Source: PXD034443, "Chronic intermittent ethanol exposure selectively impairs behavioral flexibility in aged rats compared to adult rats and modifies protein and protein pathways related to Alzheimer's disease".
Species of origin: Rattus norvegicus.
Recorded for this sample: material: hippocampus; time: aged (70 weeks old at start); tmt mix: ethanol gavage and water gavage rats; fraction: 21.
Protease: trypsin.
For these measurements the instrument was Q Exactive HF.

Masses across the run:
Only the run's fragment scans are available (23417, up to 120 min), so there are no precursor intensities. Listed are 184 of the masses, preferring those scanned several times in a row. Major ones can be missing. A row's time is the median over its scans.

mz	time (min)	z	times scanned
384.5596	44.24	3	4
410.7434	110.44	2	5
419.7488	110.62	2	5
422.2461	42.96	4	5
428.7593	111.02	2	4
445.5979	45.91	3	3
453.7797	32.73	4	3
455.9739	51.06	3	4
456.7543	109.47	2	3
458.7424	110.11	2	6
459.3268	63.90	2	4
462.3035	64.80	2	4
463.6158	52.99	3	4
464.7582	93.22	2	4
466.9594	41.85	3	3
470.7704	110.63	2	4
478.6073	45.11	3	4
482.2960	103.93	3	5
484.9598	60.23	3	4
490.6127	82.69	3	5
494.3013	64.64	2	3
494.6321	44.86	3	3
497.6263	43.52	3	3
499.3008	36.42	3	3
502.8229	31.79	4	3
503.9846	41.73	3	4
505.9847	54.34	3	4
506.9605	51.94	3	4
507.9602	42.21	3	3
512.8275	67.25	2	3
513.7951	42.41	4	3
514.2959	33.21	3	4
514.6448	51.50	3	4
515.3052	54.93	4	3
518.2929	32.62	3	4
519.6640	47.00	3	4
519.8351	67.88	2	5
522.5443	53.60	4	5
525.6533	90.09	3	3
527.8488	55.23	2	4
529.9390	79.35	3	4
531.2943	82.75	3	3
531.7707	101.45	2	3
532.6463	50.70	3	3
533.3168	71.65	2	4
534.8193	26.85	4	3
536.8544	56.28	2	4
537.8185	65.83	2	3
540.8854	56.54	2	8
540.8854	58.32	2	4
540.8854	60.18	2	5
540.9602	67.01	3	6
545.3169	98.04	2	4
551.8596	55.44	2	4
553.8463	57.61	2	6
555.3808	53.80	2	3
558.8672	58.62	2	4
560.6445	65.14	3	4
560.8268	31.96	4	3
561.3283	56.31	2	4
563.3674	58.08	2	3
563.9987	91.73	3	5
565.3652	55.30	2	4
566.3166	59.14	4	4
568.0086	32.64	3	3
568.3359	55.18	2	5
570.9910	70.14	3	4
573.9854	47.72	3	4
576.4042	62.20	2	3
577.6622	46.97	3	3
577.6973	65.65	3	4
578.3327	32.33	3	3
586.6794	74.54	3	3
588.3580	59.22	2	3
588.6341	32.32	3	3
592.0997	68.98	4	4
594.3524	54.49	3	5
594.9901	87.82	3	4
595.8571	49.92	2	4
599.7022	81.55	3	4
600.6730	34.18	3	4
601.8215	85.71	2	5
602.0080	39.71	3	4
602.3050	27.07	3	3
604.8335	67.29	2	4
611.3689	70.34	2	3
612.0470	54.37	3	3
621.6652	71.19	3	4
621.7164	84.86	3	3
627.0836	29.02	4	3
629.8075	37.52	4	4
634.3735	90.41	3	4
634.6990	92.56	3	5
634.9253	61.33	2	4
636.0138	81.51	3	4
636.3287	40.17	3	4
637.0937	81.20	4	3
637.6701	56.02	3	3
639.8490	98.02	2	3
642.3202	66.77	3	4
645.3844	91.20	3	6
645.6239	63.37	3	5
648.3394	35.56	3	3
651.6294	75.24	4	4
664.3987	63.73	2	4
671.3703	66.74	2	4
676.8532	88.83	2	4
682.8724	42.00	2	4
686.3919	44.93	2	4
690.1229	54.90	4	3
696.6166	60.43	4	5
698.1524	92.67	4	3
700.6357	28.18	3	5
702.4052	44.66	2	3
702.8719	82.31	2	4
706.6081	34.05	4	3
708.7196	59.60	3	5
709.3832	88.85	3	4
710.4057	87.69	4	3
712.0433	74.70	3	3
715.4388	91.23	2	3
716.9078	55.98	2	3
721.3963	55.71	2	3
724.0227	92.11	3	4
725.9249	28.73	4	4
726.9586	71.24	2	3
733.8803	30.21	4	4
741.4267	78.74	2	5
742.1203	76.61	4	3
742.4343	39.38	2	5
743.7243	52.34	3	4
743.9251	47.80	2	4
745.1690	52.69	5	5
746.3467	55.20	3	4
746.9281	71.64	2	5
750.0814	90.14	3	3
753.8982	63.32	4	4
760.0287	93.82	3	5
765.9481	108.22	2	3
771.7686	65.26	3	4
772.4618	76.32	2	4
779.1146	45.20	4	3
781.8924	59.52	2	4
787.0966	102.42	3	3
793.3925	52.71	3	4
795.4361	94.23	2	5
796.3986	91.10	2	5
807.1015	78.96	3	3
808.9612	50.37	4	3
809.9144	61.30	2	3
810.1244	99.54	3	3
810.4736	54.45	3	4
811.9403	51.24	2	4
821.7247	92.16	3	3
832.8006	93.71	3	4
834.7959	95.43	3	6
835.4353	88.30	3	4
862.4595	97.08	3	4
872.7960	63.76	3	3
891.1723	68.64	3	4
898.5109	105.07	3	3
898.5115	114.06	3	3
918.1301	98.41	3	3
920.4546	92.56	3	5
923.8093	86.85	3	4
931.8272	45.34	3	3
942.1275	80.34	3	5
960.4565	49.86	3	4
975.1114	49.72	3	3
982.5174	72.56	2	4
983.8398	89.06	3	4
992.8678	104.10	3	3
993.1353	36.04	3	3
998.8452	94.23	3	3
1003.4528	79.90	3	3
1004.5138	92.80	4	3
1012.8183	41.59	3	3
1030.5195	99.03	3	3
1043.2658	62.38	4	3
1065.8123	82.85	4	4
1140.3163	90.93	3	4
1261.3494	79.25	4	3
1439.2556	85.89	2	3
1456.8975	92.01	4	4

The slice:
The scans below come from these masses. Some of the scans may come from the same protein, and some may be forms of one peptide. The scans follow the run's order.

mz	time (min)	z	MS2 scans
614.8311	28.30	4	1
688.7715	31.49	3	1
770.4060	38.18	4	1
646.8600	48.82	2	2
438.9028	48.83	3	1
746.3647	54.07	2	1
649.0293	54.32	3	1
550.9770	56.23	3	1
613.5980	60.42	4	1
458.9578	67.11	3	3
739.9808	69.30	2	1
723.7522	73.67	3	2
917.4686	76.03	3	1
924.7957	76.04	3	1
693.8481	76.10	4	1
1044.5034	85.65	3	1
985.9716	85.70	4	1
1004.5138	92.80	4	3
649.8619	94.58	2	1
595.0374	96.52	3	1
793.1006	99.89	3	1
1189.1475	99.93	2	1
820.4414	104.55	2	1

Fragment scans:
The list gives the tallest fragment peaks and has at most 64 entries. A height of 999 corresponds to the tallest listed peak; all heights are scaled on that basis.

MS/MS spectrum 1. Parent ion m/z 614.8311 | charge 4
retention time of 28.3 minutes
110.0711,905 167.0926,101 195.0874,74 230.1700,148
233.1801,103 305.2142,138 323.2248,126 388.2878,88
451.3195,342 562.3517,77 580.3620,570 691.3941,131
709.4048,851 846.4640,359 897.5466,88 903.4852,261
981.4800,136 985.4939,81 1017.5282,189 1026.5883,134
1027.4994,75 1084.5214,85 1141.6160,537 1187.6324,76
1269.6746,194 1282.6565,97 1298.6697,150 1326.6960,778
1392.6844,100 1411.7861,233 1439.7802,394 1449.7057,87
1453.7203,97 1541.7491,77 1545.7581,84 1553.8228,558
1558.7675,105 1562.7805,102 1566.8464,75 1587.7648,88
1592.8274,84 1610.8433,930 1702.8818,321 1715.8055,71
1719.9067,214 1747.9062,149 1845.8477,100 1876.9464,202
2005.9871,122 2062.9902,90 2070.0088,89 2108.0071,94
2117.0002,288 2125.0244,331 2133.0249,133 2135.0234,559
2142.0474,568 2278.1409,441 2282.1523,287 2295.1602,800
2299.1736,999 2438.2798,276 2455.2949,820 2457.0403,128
Matched peaks: y1 = 451.3195, y2 = 580.3620, y3 = 709.4048, y4 = 846.4640, y5 = 903.4852, y6 = 1017.5282, y8 = 1187.6324, b2 = 897.5466, b3 = 1026.5883, b4 = 1141.6160, b5 = 1269.6746, b6 = 1326.6960, b7 = 1439.7802, b8 = 1553.8228, b9 = 1610.8433, b10 = 1747.9062, b11 = 1876.9464, b12 = 2005.9871, y2-H2O = 562.3517, y3-H2O = 691.3941, y9-NH3 = 1298.6697, y11-H2O = 1541.7491, b9-H2O = 1592.8274, a7 = 1411.7861, a10 = 1719.9067, int(GH-CO) = 167.0926, int(GH) = 195.0874, Imm-H = 110.0711, whole tag = 305.2142
Leading candidate: (tmtpro)-C(cam)K(tmtpro)EDQGLNGHEEK(tmtpro)
Confidence: 0.99
Protein: Poly(A) binding protein interacting protein 2B (Paip2b, A0ABK0LLW1)

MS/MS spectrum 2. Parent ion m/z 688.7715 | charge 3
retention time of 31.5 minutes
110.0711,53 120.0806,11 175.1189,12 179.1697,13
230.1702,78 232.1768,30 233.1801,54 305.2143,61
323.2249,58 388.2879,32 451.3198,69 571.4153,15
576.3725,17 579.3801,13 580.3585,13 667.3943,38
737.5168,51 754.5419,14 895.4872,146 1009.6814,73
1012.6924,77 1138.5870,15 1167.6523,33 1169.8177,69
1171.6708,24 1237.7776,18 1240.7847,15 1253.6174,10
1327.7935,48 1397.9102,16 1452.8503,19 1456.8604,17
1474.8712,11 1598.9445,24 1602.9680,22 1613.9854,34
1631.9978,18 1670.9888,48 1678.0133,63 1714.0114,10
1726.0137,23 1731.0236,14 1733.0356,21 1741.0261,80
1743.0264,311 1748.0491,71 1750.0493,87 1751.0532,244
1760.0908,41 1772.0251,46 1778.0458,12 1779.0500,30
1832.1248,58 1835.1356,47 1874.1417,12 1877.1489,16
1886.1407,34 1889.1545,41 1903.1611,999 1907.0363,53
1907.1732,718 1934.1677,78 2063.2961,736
Matched peaks: y1 = 451.3198, y2 = 580.3585, y3 = 667.3943, y5 = 895.4872, y6 = 1327.7935, b1 = 737.5168, b2 = 1169.8177, b4 = 1397.9102, b6 = 1613.9854, whole tag = 305.2143
Leading candidate: (tmtpro)-K(tmtpro)K(tmtpro)PMSEK(tmtpro)
Confidence: 0.90
Protein: Mitochondrial poly(A) polymerase (Mtpap, D3ZPN5)

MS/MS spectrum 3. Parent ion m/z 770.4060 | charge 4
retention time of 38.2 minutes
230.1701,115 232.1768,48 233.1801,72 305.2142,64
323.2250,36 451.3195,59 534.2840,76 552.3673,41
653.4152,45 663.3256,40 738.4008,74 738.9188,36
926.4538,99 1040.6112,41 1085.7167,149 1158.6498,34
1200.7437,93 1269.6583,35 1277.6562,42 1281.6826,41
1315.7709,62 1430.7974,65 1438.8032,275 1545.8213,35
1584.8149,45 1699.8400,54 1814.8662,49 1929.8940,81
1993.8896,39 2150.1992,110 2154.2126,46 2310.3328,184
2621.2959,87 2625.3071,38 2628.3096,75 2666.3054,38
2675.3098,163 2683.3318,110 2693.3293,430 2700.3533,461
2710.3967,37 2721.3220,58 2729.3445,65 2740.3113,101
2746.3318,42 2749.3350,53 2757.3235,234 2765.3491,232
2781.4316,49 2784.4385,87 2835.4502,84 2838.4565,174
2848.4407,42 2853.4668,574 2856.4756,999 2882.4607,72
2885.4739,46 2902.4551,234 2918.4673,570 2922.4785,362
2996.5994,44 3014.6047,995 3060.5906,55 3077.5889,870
Matched peaks: y1 = 451.3195, y2 = 552.3673, y3 = 653.4152, y4 = 1085.7167, y5 = 1200.7437, y6 = 1315.7709, y7 = 1430.7974, y8 = 1545.8213, b2 = 534.2840, b3 = 663.3256, b12 = 1993.8896, b15 = 2628.3096, b9-CH4SO = 1584.8149, b10-CH4SO = 1699.8400, b11-CH4SO = 1814.8662, b12-CH4SO = 1929.8940, whole tag = 305.2142
Leading candidate: (tmtpro)-NDESGFM(ox)K(tmtpro)DDDDK(tmtpro)TTK(tmtpro)
Confidence: 0.90
Protein: Pro-MCH (Pmch, P14200)

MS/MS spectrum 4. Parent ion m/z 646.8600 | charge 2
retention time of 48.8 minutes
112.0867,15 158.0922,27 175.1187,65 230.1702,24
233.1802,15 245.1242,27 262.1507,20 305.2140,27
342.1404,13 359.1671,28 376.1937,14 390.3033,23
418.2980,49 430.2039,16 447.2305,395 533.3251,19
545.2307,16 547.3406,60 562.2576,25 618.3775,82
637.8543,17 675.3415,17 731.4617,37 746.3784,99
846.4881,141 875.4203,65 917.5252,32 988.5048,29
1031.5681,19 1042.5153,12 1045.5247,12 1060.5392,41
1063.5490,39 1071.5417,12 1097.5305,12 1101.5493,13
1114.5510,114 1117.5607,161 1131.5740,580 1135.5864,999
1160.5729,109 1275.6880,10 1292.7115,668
Matched peaks: y1 = 175.1187, y2 = 262.1507, y3 = 376.1937, y4 = 447.2305, y5 = 562.2576, y6 = 675.3415, y7 = 746.3784, y8 = 875.4203, b1 = 418.2980, b2 = 547.3406, b3 = 618.3775, b4 = 731.4617, b5 = 846.4881, b6 = 917.5252, b7 = 1031.5681, y1-NH3 = 158.0922, y2-NH3 = 245.1242, y3-NH3 = 359.1671, y4-NH3 = 430.2039, y5-NH3 = 545.2307, a1 = 390.3033, prec-H2O(2+) = 637.8543, prec = 1292.7115, Imm-R-NH3 = 112.0867, whole tag = 305.2140
Leading candidate: (tmtpro)-LEALDANSR
Confidence: 0.99
Protein: Clathrin light chain A (Clta, P08081)

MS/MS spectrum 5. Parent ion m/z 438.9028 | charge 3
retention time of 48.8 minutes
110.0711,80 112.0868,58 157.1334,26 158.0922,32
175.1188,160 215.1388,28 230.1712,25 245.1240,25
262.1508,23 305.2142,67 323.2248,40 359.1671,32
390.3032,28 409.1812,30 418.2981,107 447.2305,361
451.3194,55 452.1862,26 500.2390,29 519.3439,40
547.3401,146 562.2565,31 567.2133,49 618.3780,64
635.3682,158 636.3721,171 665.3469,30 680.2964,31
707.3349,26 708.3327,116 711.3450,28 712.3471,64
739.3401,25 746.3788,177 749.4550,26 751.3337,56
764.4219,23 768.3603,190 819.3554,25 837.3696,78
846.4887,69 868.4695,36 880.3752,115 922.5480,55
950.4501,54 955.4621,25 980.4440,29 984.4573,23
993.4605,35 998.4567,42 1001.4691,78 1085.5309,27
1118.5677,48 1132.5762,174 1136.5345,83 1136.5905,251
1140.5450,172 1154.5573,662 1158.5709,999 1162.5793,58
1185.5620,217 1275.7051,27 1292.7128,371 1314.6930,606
Against scan 4, the neutral mass is about 21.98 Da heavier. The peaks in common include that scan's b1, b2, b3, y1, y2 and y4. Shifted by that mass: that scan's b5 to 868.4695, y7 to 768.3603.
Matched peaks: y1 = 175.1188, y2 = 262.1508, y4 = 447.2305, y7 = 768.3603, b1 = 418.2981, b2 = 547.3401, b3 = 618.3780, b5 = 868.4695, y1-NH3 = 158.0922, y2-NH3 = 245.1240, y3-NH3 = 359.1671, y5-NH3 = 567.2133, y6-NH3 = 680.2964, y7-NH3 = 751.3337, y8-NH3 = 880.3752, a1 = 390.3032, a2 = 519.3439, prec = 1314.6930, Imm-R-NH3 = 112.0868, whole tag = 305.2142
Leading candidate: (tmtpro)-LEALDANSR, carrying a sodium ion in place of a proton (+21.982 Da) at an undetermined site
Confidence: 0.90
Protein: Clathrin light chain A (Clta, P08081)

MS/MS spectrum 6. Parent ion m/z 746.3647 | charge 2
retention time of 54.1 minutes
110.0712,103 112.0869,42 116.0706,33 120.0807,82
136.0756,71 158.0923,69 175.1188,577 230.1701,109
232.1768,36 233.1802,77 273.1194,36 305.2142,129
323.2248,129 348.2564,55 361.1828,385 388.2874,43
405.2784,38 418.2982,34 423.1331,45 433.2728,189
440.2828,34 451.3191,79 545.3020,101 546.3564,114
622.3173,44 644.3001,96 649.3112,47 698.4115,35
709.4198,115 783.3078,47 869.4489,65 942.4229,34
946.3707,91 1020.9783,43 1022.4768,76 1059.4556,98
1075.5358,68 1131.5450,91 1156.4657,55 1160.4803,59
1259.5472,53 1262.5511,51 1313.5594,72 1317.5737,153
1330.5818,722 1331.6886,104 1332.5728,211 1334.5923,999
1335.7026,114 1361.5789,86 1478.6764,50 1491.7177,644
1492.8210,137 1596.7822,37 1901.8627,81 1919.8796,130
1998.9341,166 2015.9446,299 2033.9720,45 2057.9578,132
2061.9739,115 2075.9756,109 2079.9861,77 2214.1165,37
Matched peaks: y1 = 175.1188, y3 = 361.1828, y6 = 783.3078, y7 = 946.3707, y8 = 1059.4556, b1 = 433.2728, b2 = 546.3564, b3 = 709.4198, b4 = 869.4489, b6 = 1131.5450, y1-NH3 = 158.0923, y2-NH3 = 273.1194, a1 = 405.2784, prec = 1491.7177, int(C(cam)FD) = 423.1331, Imm-R-NH3 = 112.0869, Imm-F = 120.0807, Imm-Y = 136.0756, whole tag = 305.2142
Leading candidate: (tmtpro)-QIYC(cam)FDADR
Confidence: 0.99
Protein: Receptor-type tyrosine-protein phosphatase zeta (Ptprz1, Q62656)

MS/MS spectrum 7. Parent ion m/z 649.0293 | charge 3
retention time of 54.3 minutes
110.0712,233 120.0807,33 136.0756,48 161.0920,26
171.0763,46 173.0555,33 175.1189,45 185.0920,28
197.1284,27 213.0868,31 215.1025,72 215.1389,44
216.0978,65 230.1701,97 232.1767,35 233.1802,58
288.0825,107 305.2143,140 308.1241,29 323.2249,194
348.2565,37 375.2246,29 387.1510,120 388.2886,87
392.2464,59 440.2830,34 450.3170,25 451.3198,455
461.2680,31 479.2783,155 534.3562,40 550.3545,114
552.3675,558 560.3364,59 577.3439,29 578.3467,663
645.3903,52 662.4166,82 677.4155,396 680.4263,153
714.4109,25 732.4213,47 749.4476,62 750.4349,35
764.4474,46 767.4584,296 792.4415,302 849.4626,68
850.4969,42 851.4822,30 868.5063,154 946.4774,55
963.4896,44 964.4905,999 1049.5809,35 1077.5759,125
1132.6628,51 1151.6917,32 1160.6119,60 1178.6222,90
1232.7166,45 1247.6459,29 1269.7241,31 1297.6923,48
Matched peaks: y1 = 451.3198, y2 = 552.3675, y3 = 680.4263, y4 = 767.4584, y5 = 868.5063, b1 = 392.2464, b2 = 479.2783, b3 = 578.3467, b4 = 677.4155, b5 = 792.4415, b6 = 849.4626, b7 = 964.4905, b8 = 1077.5759, b9 = 1178.6222, y2-H2O = 534.3562, y3-H2O = 662.4166, y4-H2O = 749.4476, y4-NH3 = 750.4349, y4-H2O(2+) = 375.2246, y5-H2O = 850.4969, y5-NH3 = 851.4822, b2-H2O = 461.2680, b3-H2O = 560.3364, b7-H2O = 946.4774, b9-H2O = 1160.6119, b10-H2O = 1247.6459, a3 = 550.3545, a5 = 764.4474, a8 = 1049.5809, int(N(deam)G) = 173.0555, int(LT-H2O) = 197.1284, int(VN(deam)) = 215.1025, int(LT) = 215.1389, int(SQ) = 216.0978, int(N(deam)GD) = 288.0825, int(VN(deam)GD) = 387.1510, whole tag = 305.2143
Leading candidate: (tmtpro)-SSVVN(deam)GDLTSQTK(tmtpro)
Confidence: 0.99
Protein: Spire-type actin nucleation factor 1 (Spire1, A0A0G2JZR0)

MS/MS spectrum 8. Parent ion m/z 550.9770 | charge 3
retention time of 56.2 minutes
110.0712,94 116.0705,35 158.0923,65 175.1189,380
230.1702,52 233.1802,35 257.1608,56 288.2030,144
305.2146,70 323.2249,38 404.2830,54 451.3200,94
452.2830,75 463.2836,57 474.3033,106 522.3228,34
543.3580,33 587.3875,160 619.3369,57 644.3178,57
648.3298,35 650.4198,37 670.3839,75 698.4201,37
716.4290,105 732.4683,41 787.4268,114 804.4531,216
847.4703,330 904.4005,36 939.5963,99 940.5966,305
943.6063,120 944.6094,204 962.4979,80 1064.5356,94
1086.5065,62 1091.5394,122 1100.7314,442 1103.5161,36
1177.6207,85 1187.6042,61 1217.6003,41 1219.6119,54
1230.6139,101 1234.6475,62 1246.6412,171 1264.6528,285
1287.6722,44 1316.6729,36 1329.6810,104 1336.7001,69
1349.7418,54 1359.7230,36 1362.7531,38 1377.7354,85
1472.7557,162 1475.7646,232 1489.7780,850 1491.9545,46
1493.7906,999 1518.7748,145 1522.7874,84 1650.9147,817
Matched peaks: y1 = 175.1189, y4 = 474.3033, y5 = 587.3875, y6 = 716.4290, y7 = 847.4703, y8 = 962.4979, y9 = 1091.5394, b1 = 404.2830, b4 = 804.4531, b6 = 1064.5356, b7 = 1177.6207, b8 = 1264.6528, b9 = 1377.7354, y1-NH3 = 158.0923, y2-NH3 = 257.1608, y6-H2O = 698.4201, y10-NH3 = 1230.6139, b2-NH3 = 543.3580, b4-NH3 = 787.4268, b8-H2O = 1246.6412, b9-H2O = 1359.7230, a9 = 1349.7418, prec = 1650.9147, whole tag = 305.2146
Leading candidate: (tmtpro)-VREDMELSLVR
Confidence: 0.99
Protein: Arf-GAP with coiled-coil, ANK repeat and PH domain-containing protein (Acap3, A0A8I6A5L6)

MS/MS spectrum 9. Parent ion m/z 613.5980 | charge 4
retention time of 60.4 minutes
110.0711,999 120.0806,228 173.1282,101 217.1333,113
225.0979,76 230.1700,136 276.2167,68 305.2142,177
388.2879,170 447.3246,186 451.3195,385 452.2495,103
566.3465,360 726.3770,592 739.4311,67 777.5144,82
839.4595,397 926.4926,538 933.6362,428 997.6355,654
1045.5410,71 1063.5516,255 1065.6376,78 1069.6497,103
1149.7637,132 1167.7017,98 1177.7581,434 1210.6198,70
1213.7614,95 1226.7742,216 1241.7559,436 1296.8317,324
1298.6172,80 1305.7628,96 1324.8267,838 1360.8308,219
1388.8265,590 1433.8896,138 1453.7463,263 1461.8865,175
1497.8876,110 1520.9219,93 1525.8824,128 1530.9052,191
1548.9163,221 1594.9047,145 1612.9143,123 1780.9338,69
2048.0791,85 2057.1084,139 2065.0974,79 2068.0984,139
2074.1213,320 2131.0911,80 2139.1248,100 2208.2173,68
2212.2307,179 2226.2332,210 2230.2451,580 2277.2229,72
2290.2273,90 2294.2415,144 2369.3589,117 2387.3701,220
Matched peaks: y1 = 451.3195, y2 = 566.3465, y3 = 726.3770, y4 = 839.4595, y5 = 926.4926, y6 = 1063.5516, y7 = 1210.6198, b1 = 452.2495, b3 = 997.6355, b5 = 1241.7559, b6 = 1388.8265, b7 = 1525.8824, b8 = 1612.9143, y6-H2O = 1045.5410, b3-CH4SO = 933.6362, b5-CH4SO = 1177.7581, b6-CH4SO = 1324.8267, b7-CH4SO = 1461.8865, b8-CH4SO = 1548.9163, b8-H2O = 1594.9047, a5 = 1213.7614, a6 = 1360.8308, a7 = 1497.8876, int(HS) = 225.0979, Imm-H = 110.0711, Imm-F = 120.0806, whole tag = 305.2142
Leading candidate: (tmtpro)-M(ox)IK(tmtpro)PFFHSLC(cam)DK(tmtpro)
Confidence: 0.99
Protein: Thioredoxin (Txn, P11232)

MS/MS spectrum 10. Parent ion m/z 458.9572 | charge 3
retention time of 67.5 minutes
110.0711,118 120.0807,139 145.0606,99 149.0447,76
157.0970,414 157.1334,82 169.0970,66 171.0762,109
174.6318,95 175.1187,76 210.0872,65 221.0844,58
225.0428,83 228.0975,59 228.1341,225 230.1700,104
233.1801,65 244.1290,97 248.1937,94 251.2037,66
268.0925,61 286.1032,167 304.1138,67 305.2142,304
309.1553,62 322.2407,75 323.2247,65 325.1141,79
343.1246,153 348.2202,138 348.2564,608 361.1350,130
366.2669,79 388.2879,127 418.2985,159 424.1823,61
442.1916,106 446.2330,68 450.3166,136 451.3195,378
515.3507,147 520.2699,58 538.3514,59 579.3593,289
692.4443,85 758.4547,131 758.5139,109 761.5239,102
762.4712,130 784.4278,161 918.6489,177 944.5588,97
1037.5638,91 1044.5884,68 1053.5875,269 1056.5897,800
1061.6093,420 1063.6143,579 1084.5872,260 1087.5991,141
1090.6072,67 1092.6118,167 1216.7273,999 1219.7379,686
Matched peaks: nothing assigned
Leading candidate: no peptide assigned

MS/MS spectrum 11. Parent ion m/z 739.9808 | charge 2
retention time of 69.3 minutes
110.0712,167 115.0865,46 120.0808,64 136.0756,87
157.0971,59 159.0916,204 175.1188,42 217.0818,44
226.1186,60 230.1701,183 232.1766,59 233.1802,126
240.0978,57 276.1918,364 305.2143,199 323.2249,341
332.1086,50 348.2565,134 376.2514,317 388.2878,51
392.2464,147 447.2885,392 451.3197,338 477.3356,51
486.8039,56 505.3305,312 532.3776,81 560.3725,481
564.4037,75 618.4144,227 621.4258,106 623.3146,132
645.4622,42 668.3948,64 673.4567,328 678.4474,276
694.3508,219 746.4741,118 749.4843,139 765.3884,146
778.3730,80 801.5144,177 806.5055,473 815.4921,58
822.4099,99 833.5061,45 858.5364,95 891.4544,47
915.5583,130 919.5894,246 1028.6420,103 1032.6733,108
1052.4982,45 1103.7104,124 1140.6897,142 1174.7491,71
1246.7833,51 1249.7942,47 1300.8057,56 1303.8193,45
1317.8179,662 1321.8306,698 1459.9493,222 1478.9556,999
Matched peaks: y1 = 451.3197, y2 = 564.4037, y3 = 621.4258, y4 = 678.4474, y5 = 749.4843, y6 = 806.5055, y7 = 919.5894, y8 = 1032.6733, y9 = 1103.7104, b1 = 376.2514, b2 = 447.2885, b3 = 560.3725, b4 = 673.4567, b6 = 801.5144, b7 = 858.5364, b8 = 915.5583, b9 = 1028.6420, a1 = 348.2565, a3 = 532.3776, a4 = 645.4622, prec = 1478.9556, whole tag = 305.2143
Leading candidate: (tmtpro)-AALLGAGGLK(tmtpro)
Confidence: 0.99
Protein: Death-associated protein kinase 3 (Dapk3, O88764)

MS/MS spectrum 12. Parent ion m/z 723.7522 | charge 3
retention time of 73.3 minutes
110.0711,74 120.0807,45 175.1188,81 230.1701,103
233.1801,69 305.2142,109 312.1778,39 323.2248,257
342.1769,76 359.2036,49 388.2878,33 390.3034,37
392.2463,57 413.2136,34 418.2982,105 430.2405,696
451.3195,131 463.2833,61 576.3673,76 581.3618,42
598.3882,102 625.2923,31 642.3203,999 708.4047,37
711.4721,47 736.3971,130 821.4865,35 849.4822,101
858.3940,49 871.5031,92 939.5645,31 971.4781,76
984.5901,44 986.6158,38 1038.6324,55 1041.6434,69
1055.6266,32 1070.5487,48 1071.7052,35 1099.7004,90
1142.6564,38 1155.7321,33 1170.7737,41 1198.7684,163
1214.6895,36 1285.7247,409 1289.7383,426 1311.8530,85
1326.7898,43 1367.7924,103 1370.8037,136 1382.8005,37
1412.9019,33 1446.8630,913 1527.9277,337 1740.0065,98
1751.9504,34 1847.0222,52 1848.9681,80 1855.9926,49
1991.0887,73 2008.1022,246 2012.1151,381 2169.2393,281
Matched peaks: nothing assigned
Leading candidate: not identified

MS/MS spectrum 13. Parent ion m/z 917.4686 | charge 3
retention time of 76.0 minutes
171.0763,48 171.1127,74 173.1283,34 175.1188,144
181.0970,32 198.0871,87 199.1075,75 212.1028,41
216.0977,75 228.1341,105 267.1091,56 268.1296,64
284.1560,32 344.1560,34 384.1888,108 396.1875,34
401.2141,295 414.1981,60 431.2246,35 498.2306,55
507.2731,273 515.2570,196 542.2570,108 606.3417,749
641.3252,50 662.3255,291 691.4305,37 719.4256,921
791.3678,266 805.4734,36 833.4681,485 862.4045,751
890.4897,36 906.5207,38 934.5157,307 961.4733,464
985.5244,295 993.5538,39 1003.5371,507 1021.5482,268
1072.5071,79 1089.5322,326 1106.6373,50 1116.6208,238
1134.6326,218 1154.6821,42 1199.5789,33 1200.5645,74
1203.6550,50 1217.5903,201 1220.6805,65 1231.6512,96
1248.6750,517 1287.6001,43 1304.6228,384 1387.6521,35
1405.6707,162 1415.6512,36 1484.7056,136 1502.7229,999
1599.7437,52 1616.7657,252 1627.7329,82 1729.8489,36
Matched peaks: y1 = 175.1188, y3 = 401.2141, y4 = 515.2570, y5 = 662.3255, y6 = 791.3678, y6(2+) = 396.1875, y7 = 862.4045, y8 = 961.4733, y9 = 1089.5322, y10 = 1217.5903, y11 = 1304.6228, y12 = 1405.6707, y13 = 1502.7229, y14 = 1616.7657, y15 = 1729.8489, b2 = 507.2731, b3 = 606.3417, b4 = 719.4256, b5 = 833.4681, b6 = 934.5157, b7 = 1021.5482, b8 = 1134.6326, b9 = 1248.6750, y3-NH3 = 384.1888, y4-NH3 = 498.2306, y9-NH3 = 1072.5071, y10-H2O = 1199.5789, y10-NH3 = 1200.5645, y11-NH3 = 1287.6001, y12-H2O = 1387.6521, y13-H2O = 1484.7056, y14-NH3 = 1599.7437, b7-H2O = 1003.5371, b8-H2O = 1116.6208, b9-NH3 = 1231.6512, a4 = 691.4305, a5 = 805.4734, a6 = 906.5207, a7 = 993.5538, a8 = 1106.6373, a9 = 1220.6805, int(VA) = 171.1127, int(PT-H2O) = 181.0970, int(NT-H2O) = 198.0871, int(PT) = 199.1075, int(NP) = 212.1028, int(NT) = 216.0977, int(LN) = 228.1341, int(SQQ) = 344.1560, int(PTSQ) = 414.1981, int(PTSQQ) = 542.2570, int(PTSQQV) = 641.3252
Leading candidate: (tmtpro)-SDVLNTSLNPTSQQVAEFNPER
Confidence: 0.99
Protein: Receptor-type tyrosine-protein phosphatase zeta (Ptprz1, Q62656)

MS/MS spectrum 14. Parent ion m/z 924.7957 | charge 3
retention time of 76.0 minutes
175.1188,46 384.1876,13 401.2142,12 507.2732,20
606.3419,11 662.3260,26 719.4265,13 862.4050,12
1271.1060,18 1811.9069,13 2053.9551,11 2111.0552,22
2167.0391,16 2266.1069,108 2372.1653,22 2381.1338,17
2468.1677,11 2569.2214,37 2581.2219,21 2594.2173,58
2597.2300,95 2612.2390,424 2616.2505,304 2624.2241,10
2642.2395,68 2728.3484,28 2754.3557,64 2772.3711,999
Matched peaks: nothing assigned
Leading candidate: no peptide assigned

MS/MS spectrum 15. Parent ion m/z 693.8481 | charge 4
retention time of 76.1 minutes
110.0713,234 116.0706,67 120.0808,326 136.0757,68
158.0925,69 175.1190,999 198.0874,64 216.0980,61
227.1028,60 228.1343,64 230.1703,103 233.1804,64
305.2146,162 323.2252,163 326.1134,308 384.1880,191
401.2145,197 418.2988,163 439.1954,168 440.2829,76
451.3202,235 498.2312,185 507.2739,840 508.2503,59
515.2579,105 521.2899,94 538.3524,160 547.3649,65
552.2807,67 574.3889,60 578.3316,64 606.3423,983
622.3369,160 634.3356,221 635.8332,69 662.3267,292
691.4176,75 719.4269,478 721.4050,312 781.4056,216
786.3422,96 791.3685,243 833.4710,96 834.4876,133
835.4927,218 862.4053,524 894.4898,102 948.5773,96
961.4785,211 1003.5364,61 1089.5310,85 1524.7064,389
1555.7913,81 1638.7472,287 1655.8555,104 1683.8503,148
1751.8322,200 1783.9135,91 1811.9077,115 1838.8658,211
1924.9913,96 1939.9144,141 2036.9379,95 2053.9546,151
Matched peaks: nothing assigned
Leading candidate: no reliable match

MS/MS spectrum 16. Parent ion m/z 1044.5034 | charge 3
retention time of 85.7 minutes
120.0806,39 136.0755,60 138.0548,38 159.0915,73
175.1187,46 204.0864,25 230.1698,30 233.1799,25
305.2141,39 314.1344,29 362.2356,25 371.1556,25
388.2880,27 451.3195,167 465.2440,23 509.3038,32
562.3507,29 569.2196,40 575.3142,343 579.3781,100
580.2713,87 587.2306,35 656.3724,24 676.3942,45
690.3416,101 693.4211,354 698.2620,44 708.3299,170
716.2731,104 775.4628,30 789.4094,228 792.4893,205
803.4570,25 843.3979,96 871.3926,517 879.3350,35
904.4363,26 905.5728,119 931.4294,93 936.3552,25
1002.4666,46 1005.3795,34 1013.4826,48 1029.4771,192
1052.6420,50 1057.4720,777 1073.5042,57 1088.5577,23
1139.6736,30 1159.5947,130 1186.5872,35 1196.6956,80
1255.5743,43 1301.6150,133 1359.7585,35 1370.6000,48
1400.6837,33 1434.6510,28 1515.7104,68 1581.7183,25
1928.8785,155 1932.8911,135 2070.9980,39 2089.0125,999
Matched peaks: y1 = 451.3195, y2 = 579.3781, y3 = 693.4211, y4 = 792.4893, y5 = 905.5728, y6 = 1052.6420, y7 = 1139.6736, y8 = 1196.6956, y9 = 1359.7585, b1 = 465.2440, b2 = 580.2713, b3 = 708.3299, b4 = 871.3926, b5 = 1057.4720, b7 = 1255.5743, b8 = 1370.6000, y2-NH3 = 562.3507, y3-NH3 = 676.3942, y4-NH3 = 775.4628, a4 = 843.3979, a5 = 1029.4771, int(PTD) = 314.1344, int(PTDG) = 371.1556, int(PTDGSE) = 587.2306, Imm-F = 120.0806, Imm-Y = 136.0755, Imm-W = 159.0915, whole tag = 305.2141
Leading candidate: (tmtpro)-C(cam)DQYWPTDGSEEYGSFLVNQK(tmtpro)
Confidence: 0.99
Protein: Receptor-type tyrosine-protein phosphatase zeta (Ptprz1, Q62656)

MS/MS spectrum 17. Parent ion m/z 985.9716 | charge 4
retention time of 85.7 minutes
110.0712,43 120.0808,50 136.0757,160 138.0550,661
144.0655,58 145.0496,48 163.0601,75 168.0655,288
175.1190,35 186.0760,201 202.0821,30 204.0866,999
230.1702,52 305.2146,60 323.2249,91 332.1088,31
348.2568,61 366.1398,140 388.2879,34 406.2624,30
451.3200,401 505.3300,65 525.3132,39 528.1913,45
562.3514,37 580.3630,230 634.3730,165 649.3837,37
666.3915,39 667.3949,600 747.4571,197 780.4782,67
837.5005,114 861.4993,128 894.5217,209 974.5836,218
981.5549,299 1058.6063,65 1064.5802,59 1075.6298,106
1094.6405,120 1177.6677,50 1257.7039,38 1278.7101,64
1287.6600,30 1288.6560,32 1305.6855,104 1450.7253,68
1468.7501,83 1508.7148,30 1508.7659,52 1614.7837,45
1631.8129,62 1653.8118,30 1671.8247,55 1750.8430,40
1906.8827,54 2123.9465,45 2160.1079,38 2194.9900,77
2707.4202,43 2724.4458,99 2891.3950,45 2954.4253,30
Matched peaks: nothing assigned
Leading candidate: no peptide assigned

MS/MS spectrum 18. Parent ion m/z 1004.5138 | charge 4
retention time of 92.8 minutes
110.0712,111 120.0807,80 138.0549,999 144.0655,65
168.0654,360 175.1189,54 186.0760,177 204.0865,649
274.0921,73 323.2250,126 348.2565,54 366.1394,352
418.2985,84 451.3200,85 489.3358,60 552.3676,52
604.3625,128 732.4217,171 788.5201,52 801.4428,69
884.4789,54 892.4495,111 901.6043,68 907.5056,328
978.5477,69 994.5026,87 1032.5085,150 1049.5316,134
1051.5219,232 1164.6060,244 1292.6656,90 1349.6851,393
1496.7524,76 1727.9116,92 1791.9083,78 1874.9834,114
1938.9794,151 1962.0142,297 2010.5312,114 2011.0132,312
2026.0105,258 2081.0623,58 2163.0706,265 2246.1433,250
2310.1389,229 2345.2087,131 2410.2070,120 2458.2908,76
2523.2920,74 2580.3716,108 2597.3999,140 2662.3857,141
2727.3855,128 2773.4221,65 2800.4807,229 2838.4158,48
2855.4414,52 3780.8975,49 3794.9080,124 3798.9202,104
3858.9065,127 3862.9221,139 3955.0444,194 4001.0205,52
Matched peaks: nothing assigned
Leading candidate: none found

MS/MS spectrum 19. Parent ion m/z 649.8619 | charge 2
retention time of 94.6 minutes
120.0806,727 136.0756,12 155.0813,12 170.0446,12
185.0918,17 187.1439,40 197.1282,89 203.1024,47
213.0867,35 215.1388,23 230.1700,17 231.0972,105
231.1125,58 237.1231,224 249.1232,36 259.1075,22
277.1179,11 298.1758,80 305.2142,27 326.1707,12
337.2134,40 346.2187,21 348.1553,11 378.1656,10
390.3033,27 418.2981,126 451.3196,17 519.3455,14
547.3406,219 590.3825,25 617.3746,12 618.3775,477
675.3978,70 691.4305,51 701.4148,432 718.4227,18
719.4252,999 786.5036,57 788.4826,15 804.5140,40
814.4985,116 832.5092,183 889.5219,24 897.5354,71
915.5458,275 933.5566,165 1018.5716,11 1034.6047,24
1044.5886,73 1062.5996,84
Matched peaks: y2 = 237.1231, b1 = 418.2981, b2 = 547.3406, b3 = 618.3775, b4 = 719.4252, b5 = 832.5092, b6 = 933.5566, b7 = 1062.5996, y3-H2O = 348.1553, b4-H2O = 701.4148, b5-H2O = 814.4985, b6-H2O = 915.5458, b7-H2O = 1044.5886, a1 = 390.3033, a2 = 519.3455, a3 = 590.3825, a4 = 691.4305, a5 = 804.5140, a7 = 1034.6047, int(TI-CO) = 187.1439, int(TI-H2O) = 197.1282, int(TE-CO) = 203.1024, int(TE-H2O) = 213.0867, int(TI) = 215.1388, int(TE) = 231.0972, int(EF-CO) = 249.1232, int(EF-H2O) = 259.1075, int(EF) = 277.1179, int(TEF) = 378.1656, Imm-F = 120.0806, whole tag = 305.2142
Leading candidate: (tmtpro)-LEATITEFA
Confidence: 0.99
Protein: Thioredoxin (Txn, P11232)

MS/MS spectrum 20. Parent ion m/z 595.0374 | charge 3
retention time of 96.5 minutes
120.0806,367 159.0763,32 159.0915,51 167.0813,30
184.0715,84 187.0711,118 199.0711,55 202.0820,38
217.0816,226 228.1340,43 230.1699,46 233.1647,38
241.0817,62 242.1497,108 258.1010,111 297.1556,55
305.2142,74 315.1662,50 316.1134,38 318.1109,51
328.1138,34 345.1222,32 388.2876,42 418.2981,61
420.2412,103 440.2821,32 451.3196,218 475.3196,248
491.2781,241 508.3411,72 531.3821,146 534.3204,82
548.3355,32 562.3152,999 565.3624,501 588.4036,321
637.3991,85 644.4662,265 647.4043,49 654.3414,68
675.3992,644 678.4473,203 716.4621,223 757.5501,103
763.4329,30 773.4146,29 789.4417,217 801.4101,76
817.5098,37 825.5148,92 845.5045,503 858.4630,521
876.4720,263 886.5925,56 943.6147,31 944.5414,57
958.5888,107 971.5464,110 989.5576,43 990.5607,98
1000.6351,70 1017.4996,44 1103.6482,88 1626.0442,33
Matched peaks: y1 = 451.3196, y2 = 565.3624, y3 = 678.4473, y4 = 825.5148, y6(2+) = 534.3204, b2 = 475.3196, b3 = 588.4036, b4 = 716.4621, b5 = 845.5045, b6 = 958.5888, y2-NH3 = 548.3355, a5 = 817.5098, Imm-F = 120.0806, whole tag = 305.2142
Leading candidate: (tmtpro)-GILQELFLNK(tmtpro)
Confidence: 0.98
Protein: Serine/threonine-protein phosphatase 1 regulatory subunit 10 (Ppp1r10, O55000)

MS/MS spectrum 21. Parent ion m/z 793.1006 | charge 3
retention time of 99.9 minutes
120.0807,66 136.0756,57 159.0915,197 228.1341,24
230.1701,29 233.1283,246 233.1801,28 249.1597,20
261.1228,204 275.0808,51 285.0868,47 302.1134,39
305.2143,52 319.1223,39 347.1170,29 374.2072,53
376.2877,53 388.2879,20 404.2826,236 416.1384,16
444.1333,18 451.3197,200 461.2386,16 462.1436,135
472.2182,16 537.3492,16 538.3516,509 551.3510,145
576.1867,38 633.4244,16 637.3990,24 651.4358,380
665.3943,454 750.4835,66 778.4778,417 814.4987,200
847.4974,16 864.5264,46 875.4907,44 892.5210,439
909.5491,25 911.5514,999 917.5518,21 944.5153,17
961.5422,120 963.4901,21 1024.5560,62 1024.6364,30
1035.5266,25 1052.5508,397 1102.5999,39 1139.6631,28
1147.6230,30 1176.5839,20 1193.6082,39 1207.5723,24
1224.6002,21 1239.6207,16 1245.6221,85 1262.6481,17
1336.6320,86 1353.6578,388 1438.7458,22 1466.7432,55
Matched peaks: y1 = 451.3197, y2 = 538.3516, y3 = 651.4358, y4 = 814.4987, y5 = 911.5514, y6 = 1024.6364, y7 = 1139.6631, b1 = 404.2826, b2 = 551.3510, b3 = 665.3943, b4 = 778.4778, b5 = 892.5210, b6 = 1052.5508, b8 = 1353.6578, b9 = 1466.7432, y3-H2O = 633.4244, b5-NH3 = 875.4907, b6-NH3 = 1035.5266, b8-NH3 = 1336.6320, a1 = 376.2877, a3 = 637.3990, a4 = 750.4835, a5 = 864.5264, a6 = 1024.5560, a9 = 1438.7458, int(NL) = 228.1341, int(PY-CO) = 233.1283, int(PY) = 261.1228, int(NC(cam)) = 275.0808, int(WD) = 302.1134, int(C(cam)W-CO) = 319.1223, int(C(cam)W) = 347.1170, int(IPY) = 374.2072, int(PYLS) = 461.2386, int(C(cam)WD) = 462.1436, int(NC(cam)WD) = 576.1867, Imm-F = 120.0807, Imm-Y = 136.0756, Imm-W = 159.0915, whole tag = 305.2143
Leading candidate: (tmtpro)-VFNLNC(cam)WDIPYLSK(tmtpro)
Confidence: 0.99
Protein: Sphingomyelin phosphodiesterase 2 (Smpd2, Q9ET64)

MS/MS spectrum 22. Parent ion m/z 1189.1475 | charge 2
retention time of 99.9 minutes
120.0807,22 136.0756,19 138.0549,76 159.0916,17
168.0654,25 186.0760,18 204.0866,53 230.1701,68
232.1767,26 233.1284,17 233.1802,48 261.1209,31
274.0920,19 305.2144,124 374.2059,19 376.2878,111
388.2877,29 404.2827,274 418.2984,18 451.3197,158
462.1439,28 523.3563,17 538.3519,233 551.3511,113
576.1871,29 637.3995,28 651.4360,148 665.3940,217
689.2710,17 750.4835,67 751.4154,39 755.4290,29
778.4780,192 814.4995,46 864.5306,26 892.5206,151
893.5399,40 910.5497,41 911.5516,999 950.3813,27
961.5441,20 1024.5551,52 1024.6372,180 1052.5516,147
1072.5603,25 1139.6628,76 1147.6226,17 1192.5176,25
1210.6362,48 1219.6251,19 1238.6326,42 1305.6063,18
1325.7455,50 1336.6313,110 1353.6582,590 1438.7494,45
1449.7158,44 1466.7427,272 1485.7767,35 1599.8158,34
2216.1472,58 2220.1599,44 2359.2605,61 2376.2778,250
Same neutral mass as scan 21, in a different charge state and at about the same time. Shared peaks include scan 21's b9, y1, y2, y3, y4, y5, y6 and y7.
Matched peaks: y1 = 451.3197, y2 = 538.3519, y3 = 651.4360, y4 = 814.4995, y5 = 911.5516, y6 = 1024.6372, y7 = 1139.6628, y8 = 1325.7455, y9 = 1485.7767, y10 = 1599.8158, b1 = 404.2827, b2 = 551.3511, b3 = 665.3940, b4 = 778.4780, b5 = 892.5206, b6 = 1052.5516, b7 = 1238.6326, b8 = 1353.6582, b9 = 1466.7427, y5-H2O = 893.5399, b8-NH3 = 1336.6313, b9-NH3 = 1449.7158, a1 = 376.2878, a2 = 523.3563, a3 = 637.3995, a4 = 750.4835, a5 = 864.5306, a6 = 1024.5551, a7 = 1210.6362, a9 = 1438.7494, int(PY-CO) = 233.1284, int(PY) = 261.1209, int(IPY) = 374.2059, int(C(cam)WD) = 462.1439, int(NC(cam)WD) = 576.1871, Imm-F = 120.0807, Imm-Y = 136.0756, Imm-W = 159.0916, whole tag = 305.2144
Leading candidate: (tmtpro)-VFNLNC(cam)WDIPYLSK(tmtpro)
Confidence: 0.99
Protein: Sphingomyelin phosphodiesterase 2 (Smpd2, Q9ET64)

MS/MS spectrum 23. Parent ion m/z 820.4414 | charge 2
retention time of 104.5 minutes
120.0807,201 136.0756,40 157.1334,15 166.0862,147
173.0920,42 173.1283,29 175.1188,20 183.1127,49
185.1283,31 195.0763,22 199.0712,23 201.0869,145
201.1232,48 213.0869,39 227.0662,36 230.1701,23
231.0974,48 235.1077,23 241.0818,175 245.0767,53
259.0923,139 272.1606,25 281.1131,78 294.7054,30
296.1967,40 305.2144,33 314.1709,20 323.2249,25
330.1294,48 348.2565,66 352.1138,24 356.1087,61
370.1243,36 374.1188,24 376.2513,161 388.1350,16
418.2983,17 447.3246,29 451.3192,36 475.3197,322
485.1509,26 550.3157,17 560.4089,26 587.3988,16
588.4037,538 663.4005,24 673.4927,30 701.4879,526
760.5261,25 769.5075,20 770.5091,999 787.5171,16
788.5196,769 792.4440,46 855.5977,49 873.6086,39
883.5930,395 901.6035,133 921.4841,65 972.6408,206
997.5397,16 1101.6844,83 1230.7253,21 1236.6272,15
Matched peaks: y1 = 166.0862, y2 = 281.1131, b1 = 376.2513, b2 = 475.3197, b3 = 588.4037, b4 = 701.4879, b5 = 788.5196, b6 = 901.6035, b7 = 972.6408, b8 = 1101.6844, b9 = 1230.7253, b5-H2O = 770.5091, b6-H2O = 883.5930, a1 = 348.2565, a2 = 447.3246, a3 = 560.4089, a4 = 673.4927, a5 = 760.5261, a6 = 873.6086, int(LA-CO) = 157.1334, int(AE-CO) = 173.0920, int(LS-CO) = 173.1283, int(LS-H2O) = 183.1127, int(LA) = 185.1283, int(AE) = 201.0869, int(LS) = 201.1232, int(ED-H2O) = 227.0662, int(EE-CO) = 231.0974, int(EE-H2O) = 241.0818, int(ED) = 245.0767, int(EE) = 259.0923, int(SLA) = 272.1606, int(LAE) = 314.1709, int(AEE) = 330.1294, int(EED-H2O) = 356.1087, int(EEE-H2O) = 370.1243, int(EED) = 374.1188, int(EEE) = 388.1350, Imm-F = 120.0807, whole tag = 305.2144
Leading candidate: (tmtpro)-AVLLSLAEEEDF
Confidence: 0.99
Protein: Phosphorylase b kinase gamma catalytic chain, skeletal muscle/heart isoform (Phkg1, P13286)

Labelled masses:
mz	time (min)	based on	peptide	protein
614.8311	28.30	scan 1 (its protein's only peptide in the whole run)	(tmtpro)-C(cam)K(tmtpro)EDQGLNGHEEK(tmtpro)	Paip2b (rests on one peptide)
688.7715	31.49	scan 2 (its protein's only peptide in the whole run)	(tmtpro)-K(tmtpro)K(tmtpro)PMSEK(tmtpro)	Mtpap (rests on one peptide)
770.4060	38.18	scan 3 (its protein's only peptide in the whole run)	(tmtpro)-NDESGFM(ox)K(tmtpro)DDDDK(tmtpro)TTK(tmtpro)	Pmch (rests on one peptide)
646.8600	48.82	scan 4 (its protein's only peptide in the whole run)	(tmtpro)-LEALDANSR	Clta (rests on one peptide)
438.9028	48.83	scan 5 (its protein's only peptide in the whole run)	(tmtpro)-LEALDANSR plus a sodium ion in place of a proton (+21.982 Da), site not determined	Clta (rests on one peptide)
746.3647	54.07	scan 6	(tmtpro)-QIYC(cam)FDADR	Ptprz1
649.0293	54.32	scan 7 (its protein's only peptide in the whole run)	(tmtpro)-SSVVN(deam)GDLTSQTK(tmtpro)	Spire1 (rests on one peptide)
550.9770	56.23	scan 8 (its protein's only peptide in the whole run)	(tmtpro)-VREDMELSLVR	Acap3 (rests on one peptide)
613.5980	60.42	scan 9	(tmtpro)-M(ox)IK(tmtpro)PFFHSLC(cam)DK(tmtpro)	Txn
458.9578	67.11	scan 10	no label	-
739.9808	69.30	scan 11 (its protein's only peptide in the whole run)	(tmtpro)-AALLGAGGLK(tmtpro)	Dapk3 (rests on one peptide)
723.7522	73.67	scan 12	no label	-
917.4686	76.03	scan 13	(tmtpro)-SDVLNTSLNPTSQQVAEFNPER	Ptprz1
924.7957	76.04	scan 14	no label	-
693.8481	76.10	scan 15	no label	-
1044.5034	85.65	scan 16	(tmtpro)-C(cam)DQYWPTDGSEEYGSFLVNQK(tmtpro)	Ptprz1
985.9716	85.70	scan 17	no label	-
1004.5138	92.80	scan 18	no label	-
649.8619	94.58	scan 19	(tmtpro)-LEATITEFA	Txn
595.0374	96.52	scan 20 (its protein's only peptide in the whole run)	(tmtpro)-GILQELFLNK(tmtpro)	Ppp1r10 (rests on one peptide)
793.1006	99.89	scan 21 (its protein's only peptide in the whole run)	(tmtpro)-VFNLNC(cam)WDIPYLSK(tmtpro)	Smpd2 (rests on one peptide)
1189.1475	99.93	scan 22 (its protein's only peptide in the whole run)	(tmtpro)-VFNLNC(cam)WDIPYLSK(tmtpro)	Smpd2 (rests on one peptide)
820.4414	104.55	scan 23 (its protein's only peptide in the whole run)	(tmtpro)-AVLLSLAEEEDF	Phkg1 (rests on one peptide)

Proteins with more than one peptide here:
- Scans 6, 13 and 16: 3 peptides of Receptor-type tyrosine-protein phosphatase zeta (Ptprz1, Q62656). These scans cover residues 154-162, 493-514 and 1838-1858 of its 2316 residues.
- Scans 9 and 19: 2 peptides of Thioredoxin (Txn, P11232). These scans cover residues 37-48 and 97-105 of its 105 residues.